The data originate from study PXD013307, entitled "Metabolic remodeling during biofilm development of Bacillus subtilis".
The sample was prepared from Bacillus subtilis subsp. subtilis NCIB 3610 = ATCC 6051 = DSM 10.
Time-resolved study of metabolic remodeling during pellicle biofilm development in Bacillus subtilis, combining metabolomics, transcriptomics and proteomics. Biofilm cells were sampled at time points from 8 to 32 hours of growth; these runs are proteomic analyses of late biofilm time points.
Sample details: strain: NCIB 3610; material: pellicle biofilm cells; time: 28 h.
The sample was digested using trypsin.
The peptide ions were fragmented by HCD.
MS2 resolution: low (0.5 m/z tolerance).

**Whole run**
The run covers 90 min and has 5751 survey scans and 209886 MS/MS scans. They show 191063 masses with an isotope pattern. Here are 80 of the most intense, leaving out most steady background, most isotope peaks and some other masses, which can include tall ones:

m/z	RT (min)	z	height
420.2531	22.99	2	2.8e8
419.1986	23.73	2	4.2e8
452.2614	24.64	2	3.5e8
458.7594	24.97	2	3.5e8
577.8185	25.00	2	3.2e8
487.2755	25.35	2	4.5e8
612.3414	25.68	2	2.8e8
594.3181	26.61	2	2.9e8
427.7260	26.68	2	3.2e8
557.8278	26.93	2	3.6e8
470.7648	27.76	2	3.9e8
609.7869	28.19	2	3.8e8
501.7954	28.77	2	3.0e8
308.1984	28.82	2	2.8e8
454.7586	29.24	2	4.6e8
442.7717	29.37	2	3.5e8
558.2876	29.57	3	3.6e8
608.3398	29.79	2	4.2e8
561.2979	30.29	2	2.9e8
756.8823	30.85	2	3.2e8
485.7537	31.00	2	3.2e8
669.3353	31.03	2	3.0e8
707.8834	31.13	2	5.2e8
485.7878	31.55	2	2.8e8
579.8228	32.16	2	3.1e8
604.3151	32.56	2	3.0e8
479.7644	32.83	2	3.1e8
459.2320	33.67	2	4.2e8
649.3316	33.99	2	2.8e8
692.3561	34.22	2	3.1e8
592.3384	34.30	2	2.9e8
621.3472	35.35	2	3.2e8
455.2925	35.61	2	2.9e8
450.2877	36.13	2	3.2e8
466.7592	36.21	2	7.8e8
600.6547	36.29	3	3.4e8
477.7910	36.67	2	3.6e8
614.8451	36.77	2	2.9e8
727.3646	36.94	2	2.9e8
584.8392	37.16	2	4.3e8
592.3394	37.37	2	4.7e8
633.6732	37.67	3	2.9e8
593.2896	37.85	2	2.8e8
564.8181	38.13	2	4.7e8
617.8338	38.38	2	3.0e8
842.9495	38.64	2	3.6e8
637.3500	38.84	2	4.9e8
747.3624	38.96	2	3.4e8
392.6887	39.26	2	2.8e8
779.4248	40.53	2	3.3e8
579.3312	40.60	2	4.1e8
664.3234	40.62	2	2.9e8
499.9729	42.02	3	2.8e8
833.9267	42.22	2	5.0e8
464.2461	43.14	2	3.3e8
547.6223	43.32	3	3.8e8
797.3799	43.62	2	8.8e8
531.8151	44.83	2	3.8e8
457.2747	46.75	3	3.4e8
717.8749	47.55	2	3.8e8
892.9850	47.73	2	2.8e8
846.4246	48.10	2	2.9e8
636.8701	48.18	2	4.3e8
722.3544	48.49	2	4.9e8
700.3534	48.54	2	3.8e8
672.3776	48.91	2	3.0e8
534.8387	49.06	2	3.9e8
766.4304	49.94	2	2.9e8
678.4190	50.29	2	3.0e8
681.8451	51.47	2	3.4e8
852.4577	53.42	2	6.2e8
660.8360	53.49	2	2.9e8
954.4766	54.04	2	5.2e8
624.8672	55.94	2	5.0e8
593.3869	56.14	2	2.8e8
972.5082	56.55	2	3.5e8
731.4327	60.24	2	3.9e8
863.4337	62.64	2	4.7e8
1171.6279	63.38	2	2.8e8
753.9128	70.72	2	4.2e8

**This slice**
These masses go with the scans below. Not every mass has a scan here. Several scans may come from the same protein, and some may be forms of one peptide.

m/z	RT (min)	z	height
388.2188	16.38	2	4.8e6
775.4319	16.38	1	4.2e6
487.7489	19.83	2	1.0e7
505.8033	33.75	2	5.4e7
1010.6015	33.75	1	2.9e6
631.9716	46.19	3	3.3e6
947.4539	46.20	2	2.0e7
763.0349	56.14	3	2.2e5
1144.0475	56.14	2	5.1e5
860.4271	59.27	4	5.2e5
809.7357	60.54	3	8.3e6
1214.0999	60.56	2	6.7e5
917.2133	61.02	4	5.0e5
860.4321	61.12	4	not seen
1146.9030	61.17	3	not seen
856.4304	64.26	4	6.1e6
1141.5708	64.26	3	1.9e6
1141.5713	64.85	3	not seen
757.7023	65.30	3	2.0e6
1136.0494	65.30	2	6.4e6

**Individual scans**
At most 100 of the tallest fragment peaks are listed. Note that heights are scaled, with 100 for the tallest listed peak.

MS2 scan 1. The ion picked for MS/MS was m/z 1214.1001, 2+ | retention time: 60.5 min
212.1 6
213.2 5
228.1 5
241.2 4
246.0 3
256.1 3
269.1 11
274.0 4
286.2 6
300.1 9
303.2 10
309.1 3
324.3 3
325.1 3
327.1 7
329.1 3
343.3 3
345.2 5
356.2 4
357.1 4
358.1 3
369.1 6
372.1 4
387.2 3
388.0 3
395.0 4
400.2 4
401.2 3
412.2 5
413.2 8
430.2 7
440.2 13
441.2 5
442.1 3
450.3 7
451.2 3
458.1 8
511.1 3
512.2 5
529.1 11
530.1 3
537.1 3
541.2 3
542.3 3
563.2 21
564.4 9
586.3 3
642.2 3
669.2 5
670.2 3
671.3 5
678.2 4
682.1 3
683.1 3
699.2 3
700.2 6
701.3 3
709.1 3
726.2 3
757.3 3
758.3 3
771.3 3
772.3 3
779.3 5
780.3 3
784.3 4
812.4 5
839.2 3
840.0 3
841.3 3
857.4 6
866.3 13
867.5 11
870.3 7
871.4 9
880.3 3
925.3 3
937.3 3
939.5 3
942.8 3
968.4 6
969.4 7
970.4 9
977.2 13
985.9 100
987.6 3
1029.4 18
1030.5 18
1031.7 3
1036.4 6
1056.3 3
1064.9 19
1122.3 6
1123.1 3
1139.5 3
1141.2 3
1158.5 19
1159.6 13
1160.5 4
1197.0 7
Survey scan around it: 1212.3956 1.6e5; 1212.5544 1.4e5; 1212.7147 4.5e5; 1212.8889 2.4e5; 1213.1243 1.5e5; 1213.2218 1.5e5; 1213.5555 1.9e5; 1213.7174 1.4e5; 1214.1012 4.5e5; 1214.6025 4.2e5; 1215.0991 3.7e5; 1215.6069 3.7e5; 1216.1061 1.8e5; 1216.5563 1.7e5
Interpreted peaks: 300.1 -> b3; 303.2 -> y2; 329.1 -> a4; 430.2 -> a5; 440.2 -> b5-H2O; 441.2 -> b5-H2O isotope; 450.3 -> y3; 458.1 -> b5; 537.1 -> b6-H2O; 563.2 -> y4; 669.2 -> b7; 678.2 -> y5; 726.2 -> b8; 779.3 -> y6; 839.2 -> b9-H2O; 857.4 -> b9; 866.3 -> y7; 968.4 -> b10-H2O; 969.4 -> b10-NH3; 985.9 -> y17 2+; 1029.4 -> y8; 1064.9 -> y19 2+; 1139.5 -> b12-NH3; 1158.5 -> y9; 1159.6 -> y9 isotope
Putative IDs:
1. LADGTPNGMEGLLEYSTDLFKR (99%)
Protein: Dimodular nonribosomal peptide synthase (dhbF, P45745)

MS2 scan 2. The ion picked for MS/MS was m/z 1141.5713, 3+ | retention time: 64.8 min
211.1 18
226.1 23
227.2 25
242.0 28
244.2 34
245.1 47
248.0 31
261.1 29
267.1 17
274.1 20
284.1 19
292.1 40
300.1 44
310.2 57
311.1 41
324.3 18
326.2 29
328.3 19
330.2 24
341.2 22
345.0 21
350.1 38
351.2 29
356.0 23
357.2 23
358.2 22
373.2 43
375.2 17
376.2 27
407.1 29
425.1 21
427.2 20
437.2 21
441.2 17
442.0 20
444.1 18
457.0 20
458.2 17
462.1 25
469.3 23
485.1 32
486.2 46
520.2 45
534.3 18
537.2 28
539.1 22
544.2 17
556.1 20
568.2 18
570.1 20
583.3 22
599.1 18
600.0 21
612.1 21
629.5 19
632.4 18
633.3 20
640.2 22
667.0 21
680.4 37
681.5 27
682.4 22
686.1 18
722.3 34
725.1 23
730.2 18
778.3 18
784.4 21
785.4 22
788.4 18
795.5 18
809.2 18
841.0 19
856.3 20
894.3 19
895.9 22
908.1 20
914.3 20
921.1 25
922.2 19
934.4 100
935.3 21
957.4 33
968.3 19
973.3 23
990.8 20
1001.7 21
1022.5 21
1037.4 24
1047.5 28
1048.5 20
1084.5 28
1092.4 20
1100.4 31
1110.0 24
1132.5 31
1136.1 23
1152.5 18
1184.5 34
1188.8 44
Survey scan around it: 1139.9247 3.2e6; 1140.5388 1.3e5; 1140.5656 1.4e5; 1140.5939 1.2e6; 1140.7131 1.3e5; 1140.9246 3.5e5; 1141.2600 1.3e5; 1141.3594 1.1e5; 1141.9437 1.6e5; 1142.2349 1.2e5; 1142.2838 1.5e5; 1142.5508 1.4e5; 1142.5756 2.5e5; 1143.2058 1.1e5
Interpreted peaks: 292.1 -> b3-H2O; 310.2 -> b3; 357.2 -> y3-H2O; 375.2 -> y3; 407.1 -> b4; 462.1 -> y4; 520.2 -> b5; 722.3 -> y6; 778.3 -> b7-NH3; 934.4 -> y8; 935.3 -> y8 isotope; 1047.5 -> y9; 1048.5 -> y9 isotope; 1100.4 -> y19 2+; 1136.1 -> y20 2+; 1152.5 -> b10; 1184.5 -> y10; 1188.8 -> b21 2+
Putative IDs:
1. ATHPLFQIMLAFQNTPDAELHLPDMESSLR (99%)
Protein: Dimodular nonribosomal peptide synthase (dhbF, P45745)

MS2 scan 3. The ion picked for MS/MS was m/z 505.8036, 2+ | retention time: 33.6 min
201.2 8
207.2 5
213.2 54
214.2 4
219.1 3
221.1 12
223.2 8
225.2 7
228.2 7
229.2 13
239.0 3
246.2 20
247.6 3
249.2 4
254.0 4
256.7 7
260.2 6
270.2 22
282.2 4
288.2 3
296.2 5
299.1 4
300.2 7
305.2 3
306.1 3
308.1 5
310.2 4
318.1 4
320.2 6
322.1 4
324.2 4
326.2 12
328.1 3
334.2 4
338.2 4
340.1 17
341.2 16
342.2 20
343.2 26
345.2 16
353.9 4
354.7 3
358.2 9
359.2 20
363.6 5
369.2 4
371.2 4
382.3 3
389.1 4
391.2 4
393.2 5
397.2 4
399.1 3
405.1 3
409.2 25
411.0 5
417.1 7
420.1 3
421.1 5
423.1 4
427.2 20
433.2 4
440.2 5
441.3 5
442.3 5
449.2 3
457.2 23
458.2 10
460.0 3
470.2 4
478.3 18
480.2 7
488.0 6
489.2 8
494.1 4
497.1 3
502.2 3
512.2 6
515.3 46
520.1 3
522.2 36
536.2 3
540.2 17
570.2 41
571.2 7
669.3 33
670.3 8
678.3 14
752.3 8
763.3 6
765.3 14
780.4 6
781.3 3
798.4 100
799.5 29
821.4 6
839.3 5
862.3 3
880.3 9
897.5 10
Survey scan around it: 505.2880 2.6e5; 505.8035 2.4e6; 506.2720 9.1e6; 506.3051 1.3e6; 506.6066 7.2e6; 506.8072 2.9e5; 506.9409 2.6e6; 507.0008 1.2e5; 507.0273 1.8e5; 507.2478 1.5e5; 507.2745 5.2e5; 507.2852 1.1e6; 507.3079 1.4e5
Interpreted peaks: 213.2 -> b2; 229.2 -> y4 2+ or y2-NH3; 246.2 -> y2; 324.2 -> b3-H2O; 326.2 -> y3-NH3; 342.2 -> b3; 343.2 -> y3; 441.3 -> b4; 457.2 -> y4; 570.2 -> y5; 571.2 -> y5 isotope; 669.3 -> y6; 670.3 -> y6 isotope; 765.3 -> b7; 780.4 -> y7-H2O; 798.4 -> y7; 799.5 -> y7 isotope; 880.3 -> y8-NH3; 897.5 -> y8
Putative IDs:
1. LVEVLNPAR (99%)
Protein: Dimodular nonribosomal peptide synthase (dhbF, P45745)

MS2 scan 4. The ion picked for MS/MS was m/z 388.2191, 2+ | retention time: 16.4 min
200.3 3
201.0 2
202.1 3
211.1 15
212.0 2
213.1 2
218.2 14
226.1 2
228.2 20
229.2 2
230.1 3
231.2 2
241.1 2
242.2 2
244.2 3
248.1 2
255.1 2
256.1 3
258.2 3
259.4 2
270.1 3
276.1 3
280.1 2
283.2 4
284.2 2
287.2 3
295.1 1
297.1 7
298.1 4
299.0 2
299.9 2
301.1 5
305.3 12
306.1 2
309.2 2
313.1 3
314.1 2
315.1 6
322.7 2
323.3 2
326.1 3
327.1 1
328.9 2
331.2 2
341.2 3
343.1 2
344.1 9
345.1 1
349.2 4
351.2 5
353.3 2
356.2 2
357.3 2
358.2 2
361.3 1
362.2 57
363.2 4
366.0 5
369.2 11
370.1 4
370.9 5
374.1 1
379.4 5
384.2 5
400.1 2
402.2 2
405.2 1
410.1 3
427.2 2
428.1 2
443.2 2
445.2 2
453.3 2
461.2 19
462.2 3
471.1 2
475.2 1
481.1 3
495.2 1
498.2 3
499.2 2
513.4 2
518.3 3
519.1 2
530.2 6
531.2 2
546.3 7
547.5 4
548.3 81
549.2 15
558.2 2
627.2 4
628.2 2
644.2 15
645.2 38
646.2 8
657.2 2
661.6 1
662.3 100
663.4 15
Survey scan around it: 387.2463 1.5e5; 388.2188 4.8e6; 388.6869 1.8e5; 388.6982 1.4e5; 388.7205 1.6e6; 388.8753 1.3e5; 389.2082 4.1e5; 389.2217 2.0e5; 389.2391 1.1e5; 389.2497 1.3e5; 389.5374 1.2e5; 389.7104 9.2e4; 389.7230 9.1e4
Interpreted peaks: 211.1 -> b2-NH3; 218.2 -> y2; 228.2 -> b2; 297.1 -> b3-H2O; 305.3 -> y3; 315.1 -> b3; 344.1 -> y4-H2O; 362.2 -> y4; 363.2 -> y4 isotope; 461.2 -> y5; 462.2 -> y5 isotope; 548.3 -> y6; 549.2 -> y6 isotope; 558.2 -> b6; 644.2 -> y7-H2O; 662.3 -> y7; 663.4 -> y7 isotope
Putative IDs:
1. INSVGSAK (99%)
Protein: Dimodular nonribosomal peptide synthase (dhbF, P45745)

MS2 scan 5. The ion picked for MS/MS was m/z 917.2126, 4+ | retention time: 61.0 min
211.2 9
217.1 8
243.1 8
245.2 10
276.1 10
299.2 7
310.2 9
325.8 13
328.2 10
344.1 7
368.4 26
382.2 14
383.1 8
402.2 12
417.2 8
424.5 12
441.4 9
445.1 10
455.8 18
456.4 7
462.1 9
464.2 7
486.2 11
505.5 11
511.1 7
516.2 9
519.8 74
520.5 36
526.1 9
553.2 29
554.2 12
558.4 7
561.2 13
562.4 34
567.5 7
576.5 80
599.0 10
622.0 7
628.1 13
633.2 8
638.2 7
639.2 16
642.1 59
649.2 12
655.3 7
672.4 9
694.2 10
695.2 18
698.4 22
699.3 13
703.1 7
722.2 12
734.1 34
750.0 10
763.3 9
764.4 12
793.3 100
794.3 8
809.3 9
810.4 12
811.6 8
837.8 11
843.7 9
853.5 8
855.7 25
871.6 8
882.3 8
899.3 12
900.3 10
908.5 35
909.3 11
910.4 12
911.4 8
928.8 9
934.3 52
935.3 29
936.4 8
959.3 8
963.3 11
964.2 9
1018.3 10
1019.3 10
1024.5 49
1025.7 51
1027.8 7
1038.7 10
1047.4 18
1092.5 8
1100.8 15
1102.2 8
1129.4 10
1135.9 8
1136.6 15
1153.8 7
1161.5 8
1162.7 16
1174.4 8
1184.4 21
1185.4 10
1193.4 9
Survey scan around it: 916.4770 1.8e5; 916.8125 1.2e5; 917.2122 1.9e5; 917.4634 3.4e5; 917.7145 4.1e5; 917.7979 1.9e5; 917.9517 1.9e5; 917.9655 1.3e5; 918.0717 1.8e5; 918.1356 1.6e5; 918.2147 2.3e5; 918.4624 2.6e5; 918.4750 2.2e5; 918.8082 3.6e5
Against scan 2, the neutral mass is about 243.13 Da heavier. The peaks in common include that scan's y4, y6, y8, y9, y10, y19 2+ and y20 2+. Moved by the same mass: scan 2's b3 to 553.2 (b5 here), b5 to 763.3 (b7 here).
Interpreted peaks: 325.8 -> b6 2+; 382.2 -> b7 2+; 445.1 -> y4-NH3; 455.8 -> b8 2+; 462.1 -> y4; 519.8 -> b9 2+; 553.2 -> b5; 554.2 -> b5 isotope; 576.5 -> b10 2+; 633.2 -> b6-NH3; 642.1 -> b11 2+ or y17 3+; 698.4 -> b12 2+; 722.2 -> y6; 734.1 -> b13 2+ or y19 3+; 763.3 -> b7; 871.6 -> b15 2+; 910.4 -> b8; 911.4 -> b8 isotope; 934.3 -> y8; 935.3 -> y8 isotope; 1027.8 -> b18 2+; 1038.7 -> y27 3+ or b9; 1047.4 -> y9; 1100.8 -> y19 2+; 1135.9 -> y20 2+; 1184.4 -> y10; 1185.4 -> y10 isotope
Putative IDs:
1. SRATHPLFQIMLAFQNTPDAELHLPDMESSLR (99%)
Protein: Dimodular nonribosomal peptide synthase (dhbF, P45745)

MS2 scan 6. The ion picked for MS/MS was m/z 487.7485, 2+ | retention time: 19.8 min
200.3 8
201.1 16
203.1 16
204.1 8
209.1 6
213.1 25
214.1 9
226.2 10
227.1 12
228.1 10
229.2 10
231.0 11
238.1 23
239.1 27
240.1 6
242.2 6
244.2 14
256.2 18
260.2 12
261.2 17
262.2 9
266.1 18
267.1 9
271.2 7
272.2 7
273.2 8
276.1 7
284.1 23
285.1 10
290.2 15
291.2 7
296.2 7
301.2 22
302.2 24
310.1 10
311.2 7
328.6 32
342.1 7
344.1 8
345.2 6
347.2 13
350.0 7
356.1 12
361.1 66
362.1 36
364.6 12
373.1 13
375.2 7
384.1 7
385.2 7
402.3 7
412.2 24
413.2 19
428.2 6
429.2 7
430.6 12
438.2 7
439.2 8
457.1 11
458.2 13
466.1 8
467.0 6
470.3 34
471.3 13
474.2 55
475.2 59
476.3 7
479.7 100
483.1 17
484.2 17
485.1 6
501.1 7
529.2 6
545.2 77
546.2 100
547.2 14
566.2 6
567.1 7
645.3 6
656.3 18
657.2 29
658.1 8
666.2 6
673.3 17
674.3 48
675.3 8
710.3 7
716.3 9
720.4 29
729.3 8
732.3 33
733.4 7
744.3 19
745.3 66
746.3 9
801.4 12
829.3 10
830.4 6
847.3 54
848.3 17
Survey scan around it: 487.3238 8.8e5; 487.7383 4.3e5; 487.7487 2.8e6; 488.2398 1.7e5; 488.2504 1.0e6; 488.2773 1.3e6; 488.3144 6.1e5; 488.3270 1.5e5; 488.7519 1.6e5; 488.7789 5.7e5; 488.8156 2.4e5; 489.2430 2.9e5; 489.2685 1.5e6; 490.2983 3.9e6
Interpreted peaks: 203.1 -> a2; 231.0 -> b2; 273.2 -> y5 2+; 284.1 -> b3-H2O; 290.2 -> y2; 361.1 -> y3; 474.2 -> y4; 479.7 -> precursor-NH3 2+; 483.1 -> b5-H2O; 484.2 -> b5-NH3; 485.1 -> b5-NH3 isotope; 501.1 -> b5; 545.2 -> y5; 656.3 -> y6-NH3; 673.3 -> y6; 744.3 -> y7
Putative IDs:
1. ETAQALADR (99%)
Protein: Dimodular nonribosomal peptide synthase (dhbF, P45745)

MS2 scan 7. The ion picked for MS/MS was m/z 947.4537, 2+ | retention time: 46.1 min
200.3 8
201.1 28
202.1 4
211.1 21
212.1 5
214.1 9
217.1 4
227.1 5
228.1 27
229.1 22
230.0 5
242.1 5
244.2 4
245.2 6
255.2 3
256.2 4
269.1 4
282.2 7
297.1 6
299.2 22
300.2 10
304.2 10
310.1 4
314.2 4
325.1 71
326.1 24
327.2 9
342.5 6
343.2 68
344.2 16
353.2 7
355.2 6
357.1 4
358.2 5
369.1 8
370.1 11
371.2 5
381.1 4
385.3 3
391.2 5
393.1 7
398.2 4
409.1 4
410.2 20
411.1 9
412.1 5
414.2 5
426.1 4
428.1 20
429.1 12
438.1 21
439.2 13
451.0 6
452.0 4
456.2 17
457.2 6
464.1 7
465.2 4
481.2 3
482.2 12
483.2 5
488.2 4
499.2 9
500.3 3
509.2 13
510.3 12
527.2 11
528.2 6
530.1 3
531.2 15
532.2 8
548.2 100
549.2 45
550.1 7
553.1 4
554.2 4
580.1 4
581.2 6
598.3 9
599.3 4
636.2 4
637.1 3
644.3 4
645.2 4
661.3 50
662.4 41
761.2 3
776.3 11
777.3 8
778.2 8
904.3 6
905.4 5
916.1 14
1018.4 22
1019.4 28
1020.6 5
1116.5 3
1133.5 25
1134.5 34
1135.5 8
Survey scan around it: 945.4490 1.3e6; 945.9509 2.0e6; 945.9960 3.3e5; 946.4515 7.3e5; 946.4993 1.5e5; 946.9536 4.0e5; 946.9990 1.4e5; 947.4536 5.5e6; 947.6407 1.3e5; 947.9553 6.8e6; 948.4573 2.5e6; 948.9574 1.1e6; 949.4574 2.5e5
Interpreted peaks: 201.1 -> a2; 211.1 -> b2-H2O; 229.1 -> b2; 304.2 -> y2; 325.1 -> b3-H2O; 343.2 -> b3; 438.1 -> b4-H2O; 456.2 -> b4; 457.2 -> b4 isotope; 499.2 -> a5; 509.2 -> b5-H2O; 527.2 -> b5; 531.2 -> y4-NH3; 548.2 -> y4; 549.2 -> y4 isotope; 581.2 -> b6-NH3; 598.3 -> b6; 599.3 -> b6 isotope; 644.3 -> y5-NH3; 661.3 -> y5; 776.3 -> y6; 904.3 -> y7; 1018.4 -> y8; 1116.5 -> y9-NH3; 1133.5 -> y9
Putative IDs:
1. EVNLAAYDNQDLPFER (99%)
Protein: Dimodular nonribosomal peptide synthase (dhbF, P45745)

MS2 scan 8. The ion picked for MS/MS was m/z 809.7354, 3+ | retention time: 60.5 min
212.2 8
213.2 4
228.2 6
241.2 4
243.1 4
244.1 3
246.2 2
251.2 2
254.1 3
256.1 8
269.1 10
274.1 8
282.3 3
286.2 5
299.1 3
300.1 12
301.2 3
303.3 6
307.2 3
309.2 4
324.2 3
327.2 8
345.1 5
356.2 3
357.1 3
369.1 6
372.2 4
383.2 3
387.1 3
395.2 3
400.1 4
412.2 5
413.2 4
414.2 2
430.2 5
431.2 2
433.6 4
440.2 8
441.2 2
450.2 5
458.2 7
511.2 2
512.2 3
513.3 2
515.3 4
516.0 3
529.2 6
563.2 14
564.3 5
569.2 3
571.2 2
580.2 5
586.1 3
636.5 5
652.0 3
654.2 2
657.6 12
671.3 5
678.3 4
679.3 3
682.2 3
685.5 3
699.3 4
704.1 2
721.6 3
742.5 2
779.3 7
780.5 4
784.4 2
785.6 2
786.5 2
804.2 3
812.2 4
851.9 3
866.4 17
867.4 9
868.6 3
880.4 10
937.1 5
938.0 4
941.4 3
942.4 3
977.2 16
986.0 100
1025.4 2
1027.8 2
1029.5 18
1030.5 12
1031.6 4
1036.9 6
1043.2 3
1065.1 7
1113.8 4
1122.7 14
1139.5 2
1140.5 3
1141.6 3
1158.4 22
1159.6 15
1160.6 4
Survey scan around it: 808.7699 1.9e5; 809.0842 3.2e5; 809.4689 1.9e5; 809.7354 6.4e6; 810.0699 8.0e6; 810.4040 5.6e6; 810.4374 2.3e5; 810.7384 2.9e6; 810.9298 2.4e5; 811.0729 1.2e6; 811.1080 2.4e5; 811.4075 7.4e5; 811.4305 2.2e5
Same neutral mass as scan 1, in a different charge state and at about the same time. The peaks in common include scan 1's y2, y3, y4, y5, y6, y7, y8 and y9.
Interpreted peaks: 300.1 -> b3; 303.3 -> y2; 440.2 -> b5-H2O; 441.2 -> b5-H2O isotope; 450.2 -> y3; 458.2 -> b5; 563.2 -> y4; 564.3 -> y4 isotope; 657.6 -> y17 3+; 678.3 -> y5; 779.3 -> y6; 780.5 -> y6 isotope; 866.4 -> y7; 867.4 -> y7 isotope; 880.4 -> y15 2+; 1029.5 -> y8; 1030.5 -> y8 isotope; 1158.4 -> y9; 1159.6 -> y9 isotope
Putative IDs:
1. LADGTPNGMEGLLEYSTDLFKR (99%)
Protein: Dimodular nonribosomal peptide synthase (dhbF, P45745)

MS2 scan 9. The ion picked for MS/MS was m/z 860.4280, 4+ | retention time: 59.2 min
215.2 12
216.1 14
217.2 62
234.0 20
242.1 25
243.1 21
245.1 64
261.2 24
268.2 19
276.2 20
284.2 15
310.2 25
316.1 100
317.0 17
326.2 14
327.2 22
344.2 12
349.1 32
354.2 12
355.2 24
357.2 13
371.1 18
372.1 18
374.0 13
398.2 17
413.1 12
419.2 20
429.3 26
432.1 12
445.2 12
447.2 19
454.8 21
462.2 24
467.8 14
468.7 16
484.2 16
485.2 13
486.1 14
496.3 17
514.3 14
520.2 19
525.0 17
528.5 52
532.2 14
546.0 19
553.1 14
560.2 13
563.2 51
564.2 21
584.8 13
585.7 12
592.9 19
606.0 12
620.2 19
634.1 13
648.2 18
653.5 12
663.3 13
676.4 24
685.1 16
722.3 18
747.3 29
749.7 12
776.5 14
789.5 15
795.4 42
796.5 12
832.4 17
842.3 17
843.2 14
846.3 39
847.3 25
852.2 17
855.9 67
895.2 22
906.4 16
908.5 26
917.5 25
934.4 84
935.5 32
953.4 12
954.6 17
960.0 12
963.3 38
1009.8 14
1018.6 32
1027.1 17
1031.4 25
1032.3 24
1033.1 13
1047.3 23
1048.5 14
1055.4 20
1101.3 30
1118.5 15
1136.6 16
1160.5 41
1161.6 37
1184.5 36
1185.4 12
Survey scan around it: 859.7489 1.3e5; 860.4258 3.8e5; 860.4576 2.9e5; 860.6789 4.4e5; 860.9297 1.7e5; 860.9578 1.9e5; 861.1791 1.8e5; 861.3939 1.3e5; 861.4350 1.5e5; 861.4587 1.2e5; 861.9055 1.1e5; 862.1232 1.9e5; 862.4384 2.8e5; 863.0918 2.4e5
Against scan 2, this peptide measures about 15.99 Da heavier. Shared peaks include that scan's b3, y4, y6, y8 and y10.
Interpreted peaks: 310.2 -> b3; 357.2 -> y3-H2O; 398.2 -> b7 2+; 454.8 -> b8 2+; 462.2 -> y4; 528.5 -> b9 2+; 584.8 -> b10 2+; 722.3 -> y6; 795.4 -> b7; 796.5 -> b7 isotope; 908.5 -> b8; 934.4 -> y8; 935.5 -> y8 isotope; 963.3 -> y17 2+; 1027.1 -> y18 2+; 1184.5 -> y10; 1185.4 -> y10 isotope
Putative IDs:
1. ATHPLFQIM(+15.99)LAFQNTPDAELHLPDMESSLR (99%)
Protein: Dimodular nonribosomal peptide synthase (dhbF, P45745)

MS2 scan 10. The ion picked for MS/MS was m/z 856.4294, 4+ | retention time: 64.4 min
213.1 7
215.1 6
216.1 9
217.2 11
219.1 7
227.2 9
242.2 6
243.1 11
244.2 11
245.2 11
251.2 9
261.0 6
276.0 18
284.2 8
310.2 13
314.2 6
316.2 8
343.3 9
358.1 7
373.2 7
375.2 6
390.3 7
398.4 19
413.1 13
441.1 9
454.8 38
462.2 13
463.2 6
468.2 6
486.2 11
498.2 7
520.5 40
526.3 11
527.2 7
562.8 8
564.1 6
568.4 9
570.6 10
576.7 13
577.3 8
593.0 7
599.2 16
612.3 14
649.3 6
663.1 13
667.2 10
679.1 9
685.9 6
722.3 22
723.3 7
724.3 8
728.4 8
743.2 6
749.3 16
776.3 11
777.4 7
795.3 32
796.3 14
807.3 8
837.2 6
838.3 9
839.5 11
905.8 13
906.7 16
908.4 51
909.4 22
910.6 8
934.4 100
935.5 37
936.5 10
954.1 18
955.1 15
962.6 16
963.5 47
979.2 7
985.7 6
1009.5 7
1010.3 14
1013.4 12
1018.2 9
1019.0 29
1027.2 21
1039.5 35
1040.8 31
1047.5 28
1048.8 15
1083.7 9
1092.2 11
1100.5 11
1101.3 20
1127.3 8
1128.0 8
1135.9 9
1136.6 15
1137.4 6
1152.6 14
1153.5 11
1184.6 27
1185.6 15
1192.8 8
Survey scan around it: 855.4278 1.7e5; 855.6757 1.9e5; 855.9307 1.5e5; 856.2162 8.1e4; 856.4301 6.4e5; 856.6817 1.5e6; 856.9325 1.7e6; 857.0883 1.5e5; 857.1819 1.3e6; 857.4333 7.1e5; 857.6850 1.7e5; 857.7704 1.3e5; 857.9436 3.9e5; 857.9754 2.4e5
The same neutral mass as scan 2, in a different charge state and at about the same time. Shared peaks include scan 2's b10, y3, y4, y6, y8, y9, y10 and y19 2+.
Interpreted peaks: 310.2 -> b3; 358.1 -> y3-NH3; 375.2 -> y3; 398.4 -> b7 2+; 454.8 -> b8 2+; 462.2 -> y4; 520.5 -> b9 2+; 612.3 -> b11 2+; 667.2 -> b6; 685.9 -> b12 2+; 722.3 -> y6; 723.3 -> y6 isotope; 795.3 -> b7; 796.3 -> b7 isotope; 837.2 -> y7; 905.8 -> y16 2+ or b16 2+; 908.4 -> b8; 909.4 -> b8 isotope; 934.4 -> y8; 935.5 -> y8 isotope; 1027.2 -> y18 2+; 1039.5 -> b9; 1047.5 -> y9; 1100.5 -> y19 2+; 1152.6 -> b10; 1153.5 -> b10 isotope; 1184.6 -> y10; 1185.6 -> y10 isotope; 1192.8 -> y21 2+
Putative IDs:
1. ATHPLFQIMLAFQNTPDAELHLPDMESSLR (99%)
Protein: Dimodular nonribosomal peptide synthase (dhbF, P45745)

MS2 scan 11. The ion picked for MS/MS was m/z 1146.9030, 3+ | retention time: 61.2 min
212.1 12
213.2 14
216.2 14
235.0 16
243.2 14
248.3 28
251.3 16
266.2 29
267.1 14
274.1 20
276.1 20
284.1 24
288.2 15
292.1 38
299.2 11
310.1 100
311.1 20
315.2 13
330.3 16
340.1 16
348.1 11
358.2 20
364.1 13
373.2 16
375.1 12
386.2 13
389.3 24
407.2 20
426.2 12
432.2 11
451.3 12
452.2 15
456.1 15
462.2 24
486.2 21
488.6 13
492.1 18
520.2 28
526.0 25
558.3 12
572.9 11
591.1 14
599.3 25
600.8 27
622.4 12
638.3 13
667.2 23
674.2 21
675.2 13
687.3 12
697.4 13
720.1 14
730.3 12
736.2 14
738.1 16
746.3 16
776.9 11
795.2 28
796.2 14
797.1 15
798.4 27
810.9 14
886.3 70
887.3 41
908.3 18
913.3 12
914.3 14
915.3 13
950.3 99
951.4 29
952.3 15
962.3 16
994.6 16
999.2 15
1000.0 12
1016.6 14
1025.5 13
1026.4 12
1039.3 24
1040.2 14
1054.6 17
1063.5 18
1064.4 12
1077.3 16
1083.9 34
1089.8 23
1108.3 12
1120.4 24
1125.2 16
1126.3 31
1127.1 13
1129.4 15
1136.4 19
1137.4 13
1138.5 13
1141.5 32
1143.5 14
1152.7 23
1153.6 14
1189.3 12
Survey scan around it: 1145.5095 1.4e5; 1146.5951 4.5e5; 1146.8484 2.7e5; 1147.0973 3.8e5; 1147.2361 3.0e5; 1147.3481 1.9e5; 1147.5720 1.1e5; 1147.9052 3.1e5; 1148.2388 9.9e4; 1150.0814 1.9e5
Same neutral mass as scan 9, in a different charge state, but 2 min later. A modification may sit on another residue here, which would move the fragments between the two sites. Shared peaks include scan 9's b3, b8 and y4.
Interpreted peaks: 288.2 -> y2; 292.1 -> b3-H2O; 310.1 -> b3; 375.1 -> y3; 407.2 -> b4; 462.2 -> y4; 520.2 -> b5 or b9 2+; 591.1 -> y5; 667.2 -> b6; 738.1 -> y6; 908.3 -> b8; 950.3 -> y8; 951.4 -> y8 isotope; 999.2 -> b18 2+; 1039.3 -> b9; 1040.2 -> b9 isotope; 1063.5 -> y9 or b19 2+; 1152.7 -> b10; 1153.6 -> b10 isotope
Putative IDs:
1. ATHPLFQIMLAFQNTPDAELHLPDM(+15.99)ESSLR (99%)
Protein: Dimodular nonribosomal peptide synthase (dhbF, P45745)

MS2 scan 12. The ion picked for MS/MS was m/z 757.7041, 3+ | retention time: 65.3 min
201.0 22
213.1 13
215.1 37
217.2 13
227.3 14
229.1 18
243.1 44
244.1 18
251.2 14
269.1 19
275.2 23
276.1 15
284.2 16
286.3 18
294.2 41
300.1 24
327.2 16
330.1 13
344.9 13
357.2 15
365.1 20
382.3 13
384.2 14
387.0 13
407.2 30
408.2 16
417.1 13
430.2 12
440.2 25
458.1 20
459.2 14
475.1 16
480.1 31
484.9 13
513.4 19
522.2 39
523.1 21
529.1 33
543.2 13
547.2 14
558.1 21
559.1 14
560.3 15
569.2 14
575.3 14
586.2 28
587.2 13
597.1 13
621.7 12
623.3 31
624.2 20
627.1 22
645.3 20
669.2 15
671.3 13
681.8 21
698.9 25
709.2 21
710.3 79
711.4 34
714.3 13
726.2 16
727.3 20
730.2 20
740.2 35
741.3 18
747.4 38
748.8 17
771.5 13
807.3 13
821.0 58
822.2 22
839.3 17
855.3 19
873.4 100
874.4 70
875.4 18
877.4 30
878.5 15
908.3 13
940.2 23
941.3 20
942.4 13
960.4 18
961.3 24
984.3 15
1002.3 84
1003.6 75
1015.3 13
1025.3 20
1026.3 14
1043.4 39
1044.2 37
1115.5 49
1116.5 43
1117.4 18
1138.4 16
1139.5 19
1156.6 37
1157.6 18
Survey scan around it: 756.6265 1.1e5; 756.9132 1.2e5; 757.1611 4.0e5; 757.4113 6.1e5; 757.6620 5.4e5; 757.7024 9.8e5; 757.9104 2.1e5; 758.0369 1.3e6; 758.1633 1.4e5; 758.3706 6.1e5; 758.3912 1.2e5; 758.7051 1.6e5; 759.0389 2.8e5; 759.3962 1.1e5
Compared with scan 8, this peptide measures about 156.09 Da lighter. Shared peaks include that scan's b3 and b5. Shifted by that mass: scan 8's y3 to 294.2 (y2 here), y4 to 407.2 (y3 here), y6 to 623.3 (y5 here), y7 to 710.3 (y6 here), y8 to 873.4 (y7 here).
Interpreted peaks: 294.2 -> y2; 300.1 -> b3; 357.2 -> b4; 407.2 -> y3; 430.2 -> a5; 440.2 -> b5-H2O; 458.1 -> b5; 522.2 -> y4 or b11 2+; 623.3 -> y5; 669.2 -> b7; 709.2 -> b8-NH3; 710.3 -> y6; 711.4 -> y6 isotope; 726.2 -> b8; 839.3 -> b9-H2O; 873.4 -> y7; 874.4 -> y7 isotope; 1002.3 -> y8; 1043.4 -> b11; 1115.5 -> y9; 1116.5 -> y9 isotope; 1156.6 -> b12; 1157.6 -> b12 isotope
Putative IDs:
1. LADGTPNGMEGLLEYSTDLFK (99%)
Protein: Dimodular nonribosomal peptide synthase (dhbF, P45745)

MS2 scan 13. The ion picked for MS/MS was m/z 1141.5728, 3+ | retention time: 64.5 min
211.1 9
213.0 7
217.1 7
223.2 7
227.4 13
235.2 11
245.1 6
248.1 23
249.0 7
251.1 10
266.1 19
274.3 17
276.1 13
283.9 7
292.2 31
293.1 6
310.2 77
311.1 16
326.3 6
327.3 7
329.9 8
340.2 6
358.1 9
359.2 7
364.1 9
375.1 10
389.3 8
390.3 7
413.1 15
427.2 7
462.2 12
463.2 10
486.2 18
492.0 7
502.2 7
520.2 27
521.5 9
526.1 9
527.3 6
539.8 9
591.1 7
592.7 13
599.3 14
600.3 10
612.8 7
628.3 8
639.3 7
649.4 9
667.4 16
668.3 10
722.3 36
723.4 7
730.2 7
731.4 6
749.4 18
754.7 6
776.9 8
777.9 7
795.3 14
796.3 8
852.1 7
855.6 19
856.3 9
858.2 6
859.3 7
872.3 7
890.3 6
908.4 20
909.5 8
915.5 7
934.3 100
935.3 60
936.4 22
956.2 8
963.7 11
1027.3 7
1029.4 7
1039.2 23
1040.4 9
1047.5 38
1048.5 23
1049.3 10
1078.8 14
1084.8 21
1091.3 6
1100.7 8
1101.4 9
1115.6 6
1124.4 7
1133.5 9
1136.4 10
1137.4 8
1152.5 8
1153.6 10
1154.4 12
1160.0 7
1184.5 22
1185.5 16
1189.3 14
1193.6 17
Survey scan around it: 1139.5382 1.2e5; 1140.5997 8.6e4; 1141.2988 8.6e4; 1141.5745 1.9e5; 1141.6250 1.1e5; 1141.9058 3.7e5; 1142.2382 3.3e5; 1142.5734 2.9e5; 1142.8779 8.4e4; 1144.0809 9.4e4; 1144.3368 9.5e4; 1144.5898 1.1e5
Same precursor as scan 2 and at about the same time. Recurring here: scan 2's y3, y4, y6, y8, y9, y10, y19 2+ and y20 2+.
Interpreted peaks: 292.2 -> b3-H2O; 310.2 -> b3; 358.1 -> y3-NH3; 375.1 -> y3; 462.2 -> y4; 502.2 -> b5-H2O; 520.2 -> b5 or b9 2+; 592.7 -> y10 2+; 649.4 -> b6-H2O or y11 2+; 667.4 -> b6; 722.3 -> y6; 723.4 -> y6 isotope; 795.3 -> b7; 796.3 -> b7 isotope; 855.6 -> y15 2+; 908.4 -> b8; 909.5 -> b8 isotope; 934.3 -> y8; 935.3 -> y8 isotope; 963.7 -> b17 2+; 1029.4 -> y9-H2O; 1047.5 -> y9; 1048.5 -> y9 isotope; 1100.7 -> y19 2+; 1136.4 -> y20 2+; 1152.5 -> b10; 1184.5 -> y10; 1185.5 -> y10 isotope
Putative IDs:
1. ATHPLFQIMLAFQNTPDAELHLPDMESSLR (99%)
Protein: Dimodular nonribosomal peptide synthase (dhbF, P45745)

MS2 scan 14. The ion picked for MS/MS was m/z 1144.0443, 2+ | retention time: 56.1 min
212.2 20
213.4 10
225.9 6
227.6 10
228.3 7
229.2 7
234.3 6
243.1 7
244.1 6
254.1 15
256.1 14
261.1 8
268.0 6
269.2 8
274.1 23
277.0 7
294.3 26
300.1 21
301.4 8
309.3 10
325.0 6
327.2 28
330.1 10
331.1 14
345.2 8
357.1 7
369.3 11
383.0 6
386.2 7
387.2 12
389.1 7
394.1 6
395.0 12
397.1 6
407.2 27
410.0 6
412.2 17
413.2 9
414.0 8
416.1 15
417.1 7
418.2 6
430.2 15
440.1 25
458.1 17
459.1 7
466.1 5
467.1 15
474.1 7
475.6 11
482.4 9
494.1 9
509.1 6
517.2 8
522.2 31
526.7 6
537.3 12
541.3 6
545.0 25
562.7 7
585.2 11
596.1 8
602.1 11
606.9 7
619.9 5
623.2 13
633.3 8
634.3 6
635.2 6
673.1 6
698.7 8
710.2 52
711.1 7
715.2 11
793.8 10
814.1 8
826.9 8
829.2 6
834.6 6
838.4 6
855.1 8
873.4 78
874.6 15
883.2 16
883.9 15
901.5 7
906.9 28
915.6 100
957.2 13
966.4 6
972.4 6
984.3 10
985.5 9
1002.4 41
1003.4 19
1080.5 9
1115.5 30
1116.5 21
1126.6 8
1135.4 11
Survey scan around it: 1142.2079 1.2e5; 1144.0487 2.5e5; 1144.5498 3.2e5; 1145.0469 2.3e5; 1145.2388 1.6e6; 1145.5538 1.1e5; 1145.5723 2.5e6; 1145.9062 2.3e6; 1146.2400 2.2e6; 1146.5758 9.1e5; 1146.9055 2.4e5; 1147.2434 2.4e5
Against scan 12, this peptide measures about 15.98 Da heavier. Shared peaks include that scan's b3, b4, b5, y2, y3, y5, y6 and y9.
Interpreted peaks: 294.3 -> y2; 300.1 -> b3; 357.1 -> b4; 407.2 -> y3; 430.2 -> a5; 440.1 -> b5-H2O; 458.1 -> b5; 522.2 -> y4; 537.3 -> b6-H2O; 623.2 -> y5; 710.2 -> y6; 711.1 -> y6 isotope; 873.4 -> y7 or b9; 915.6 -> y16 2+; 1002.4 -> y8 or b10; 1115.5 -> y9; 1116.5 -> y9 isotope
Putative IDs:
1. LADGTPNGM(+15.99)EGLLEYSTDLFK (99%)
Protein: Dimodular nonribosomal peptide synthase (dhbF, P45745)

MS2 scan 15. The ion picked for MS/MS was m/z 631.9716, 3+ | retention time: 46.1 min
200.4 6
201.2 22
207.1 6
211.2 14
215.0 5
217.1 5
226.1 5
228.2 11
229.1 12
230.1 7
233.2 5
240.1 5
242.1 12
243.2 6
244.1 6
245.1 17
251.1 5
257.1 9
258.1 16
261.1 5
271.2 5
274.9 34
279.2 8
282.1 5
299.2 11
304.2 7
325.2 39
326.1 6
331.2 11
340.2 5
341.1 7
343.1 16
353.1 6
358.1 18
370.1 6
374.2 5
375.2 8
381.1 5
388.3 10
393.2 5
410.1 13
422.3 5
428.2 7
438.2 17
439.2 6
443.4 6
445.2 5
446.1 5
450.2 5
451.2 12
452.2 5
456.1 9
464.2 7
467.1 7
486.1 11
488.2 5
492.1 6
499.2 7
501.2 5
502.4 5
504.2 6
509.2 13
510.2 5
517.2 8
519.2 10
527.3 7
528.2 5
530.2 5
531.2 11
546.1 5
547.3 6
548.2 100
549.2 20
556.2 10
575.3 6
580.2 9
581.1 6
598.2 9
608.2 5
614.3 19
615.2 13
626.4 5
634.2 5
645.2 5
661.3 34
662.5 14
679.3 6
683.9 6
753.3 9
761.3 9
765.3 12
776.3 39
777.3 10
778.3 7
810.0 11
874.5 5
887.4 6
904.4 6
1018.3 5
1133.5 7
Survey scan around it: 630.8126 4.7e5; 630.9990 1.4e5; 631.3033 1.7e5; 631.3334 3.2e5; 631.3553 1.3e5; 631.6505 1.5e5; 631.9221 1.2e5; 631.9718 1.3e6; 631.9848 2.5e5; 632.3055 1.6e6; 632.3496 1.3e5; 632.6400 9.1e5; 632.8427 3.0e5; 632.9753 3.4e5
Same neutral mass as scan 7, at another charge and at about the same time. Shared peaks include scan 7's b5, b6, y2, y4, y5, y7, y8 and y9.
Interpreted peaks: 229.1 -> b2; 274.9 -> y4 2+; 304.2 -> y2; 331.2 -> y5 2+; 343.1 -> b3; 438.2 -> b4-H2O; 451.2 -> y3; 452.2 -> y3 isotope; 456.1 -> b4; 509.2 -> b5-H2O; 527.3 -> b5; 530.2 -> y4-H2O; 531.2 -> y4-NH3; 548.2 -> y4; 549.2 -> y4 isotope; 580.2 -> b6-H2O; 598.2 -> b6; 661.3 -> y5; 761.3 -> b7; 776.3 -> y6 or y13 2+; 887.4 -> y7-NH3; 904.4 -> y7; 1018.3 -> y8; 1133.5 -> y9
Putative IDs:
1. EVNLAAYDNQDLPFER (99%)
Protein: Dimodular nonribosomal peptide synthase (dhbF, P45745)

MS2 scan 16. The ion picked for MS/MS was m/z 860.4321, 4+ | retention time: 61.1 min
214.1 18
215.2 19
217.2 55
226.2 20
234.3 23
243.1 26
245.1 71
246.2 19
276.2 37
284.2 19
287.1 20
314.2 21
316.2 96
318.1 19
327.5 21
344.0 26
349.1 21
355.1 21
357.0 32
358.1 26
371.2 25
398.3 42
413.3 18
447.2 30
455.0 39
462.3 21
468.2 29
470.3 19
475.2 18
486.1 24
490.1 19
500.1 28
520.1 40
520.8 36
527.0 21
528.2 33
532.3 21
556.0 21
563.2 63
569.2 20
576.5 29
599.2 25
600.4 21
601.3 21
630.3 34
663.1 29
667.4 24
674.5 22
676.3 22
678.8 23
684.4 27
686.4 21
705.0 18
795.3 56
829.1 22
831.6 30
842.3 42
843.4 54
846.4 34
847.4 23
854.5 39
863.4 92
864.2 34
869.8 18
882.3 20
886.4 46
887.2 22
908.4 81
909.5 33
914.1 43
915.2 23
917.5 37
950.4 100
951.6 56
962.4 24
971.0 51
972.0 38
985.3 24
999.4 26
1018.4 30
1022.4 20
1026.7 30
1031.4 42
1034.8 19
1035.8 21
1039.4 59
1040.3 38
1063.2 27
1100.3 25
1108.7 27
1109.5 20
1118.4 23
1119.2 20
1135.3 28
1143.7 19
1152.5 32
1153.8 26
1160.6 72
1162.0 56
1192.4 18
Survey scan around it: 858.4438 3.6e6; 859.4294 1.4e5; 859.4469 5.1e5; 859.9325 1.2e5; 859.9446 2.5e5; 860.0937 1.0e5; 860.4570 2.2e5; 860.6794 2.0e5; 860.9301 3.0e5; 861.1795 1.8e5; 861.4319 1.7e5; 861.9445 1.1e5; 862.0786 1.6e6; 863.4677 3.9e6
Same neutral mass as scan 11, in a different charge state and at about the same time. The peaks in common include scan 11's b8, b9, b10, b18 2+, y4 and y8.
Interpreted peaks: 398.3 -> b7 2+; 462.3 -> y4; 520.1 -> b5 or b9 2+; 532.3 -> y9 2+; 795.3 -> b7; 863.4 -> y15 2+; 908.4 -> b8; 909.5 -> b8 isotope; 914.1 -> y16 2+; 950.4 -> y8; 971.0 -> y17 2+; 999.4 -> b18 2+; 1022.4 -> b9-NH3 or b27 3+; 1034.8 -> y18 2+; 1039.4 -> b9; 1040.3 -> b9 isotope; 1108.7 -> y19 2+; 1152.5 -> b10
Putative IDs:
1. ATHPLFQIMLAFQNTPDAELHLPDM(+15.99)ESSLR (90%)
Protein: Dimodular nonribosomal peptide synthase (dhbF, P45745)

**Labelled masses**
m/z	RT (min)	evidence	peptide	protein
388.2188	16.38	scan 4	INSVGSAK	dhbF
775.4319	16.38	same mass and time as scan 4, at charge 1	INSVGSAK	dhbF
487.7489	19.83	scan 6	ETAQALADR	dhbF
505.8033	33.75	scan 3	LVEVLNPAR	dhbF
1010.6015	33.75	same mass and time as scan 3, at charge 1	LVEVLNPAR	dhbF
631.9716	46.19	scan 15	EVNLAAYDNQDLPFER	dhbF
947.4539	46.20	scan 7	EVNLAAYDNQDLPFER	dhbF
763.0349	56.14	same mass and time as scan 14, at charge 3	LADGTPNGM(+15.99)EGLLEYSTDLFK	dhbF
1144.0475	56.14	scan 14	LADGTPNGM(+15.99)EGLLEYSTDLFK	dhbF
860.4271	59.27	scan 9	ATHPLFQIM(+15.99)LAFQNTPDAELHLPDMESSLR	dhbF
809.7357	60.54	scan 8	LADGTPNGMEGLLEYSTDLFKR	dhbF
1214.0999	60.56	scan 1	LADGTPNGMEGLLEYSTDLFKR	dhbF
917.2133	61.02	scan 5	SRATHPLFQIMLAFQNTPDAELHLPDMESSLR	dhbF
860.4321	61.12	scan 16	ATHPLFQIMLAFQNTPDAELHLPDM(+15.99)ESSLR	dhbF
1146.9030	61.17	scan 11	ATHPLFQIMLAFQNTPDAELHLPDM(+15.99)ESSLR	dhbF
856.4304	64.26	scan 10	ATHPLFQIMLAFQNTPDAELHLPDMESSLR	dhbF
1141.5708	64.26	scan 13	ATHPLFQIMLAFQNTPDAELHLPDMESSLR	dhbF
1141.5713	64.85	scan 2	ATHPLFQIMLAFQNTPDAELHLPDMESSLR	dhbF
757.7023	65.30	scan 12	LADGTPNGMEGLLEYSTDLFK	dhbF
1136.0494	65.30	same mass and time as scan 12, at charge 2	LADGTPNGMEGLLEYSTDLFK	dhbF

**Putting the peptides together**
- Scans 1, 2, 3, 4, 5, 6, 7, 8, 9, 10, 11, 12, 13, 14, 15 and 16: 8 peptides of Dimodular nonribosomal peptide synthase (dhbF, P45745). These scans cover residues 1364-1428 and 1440-1470 of its 2378 residues.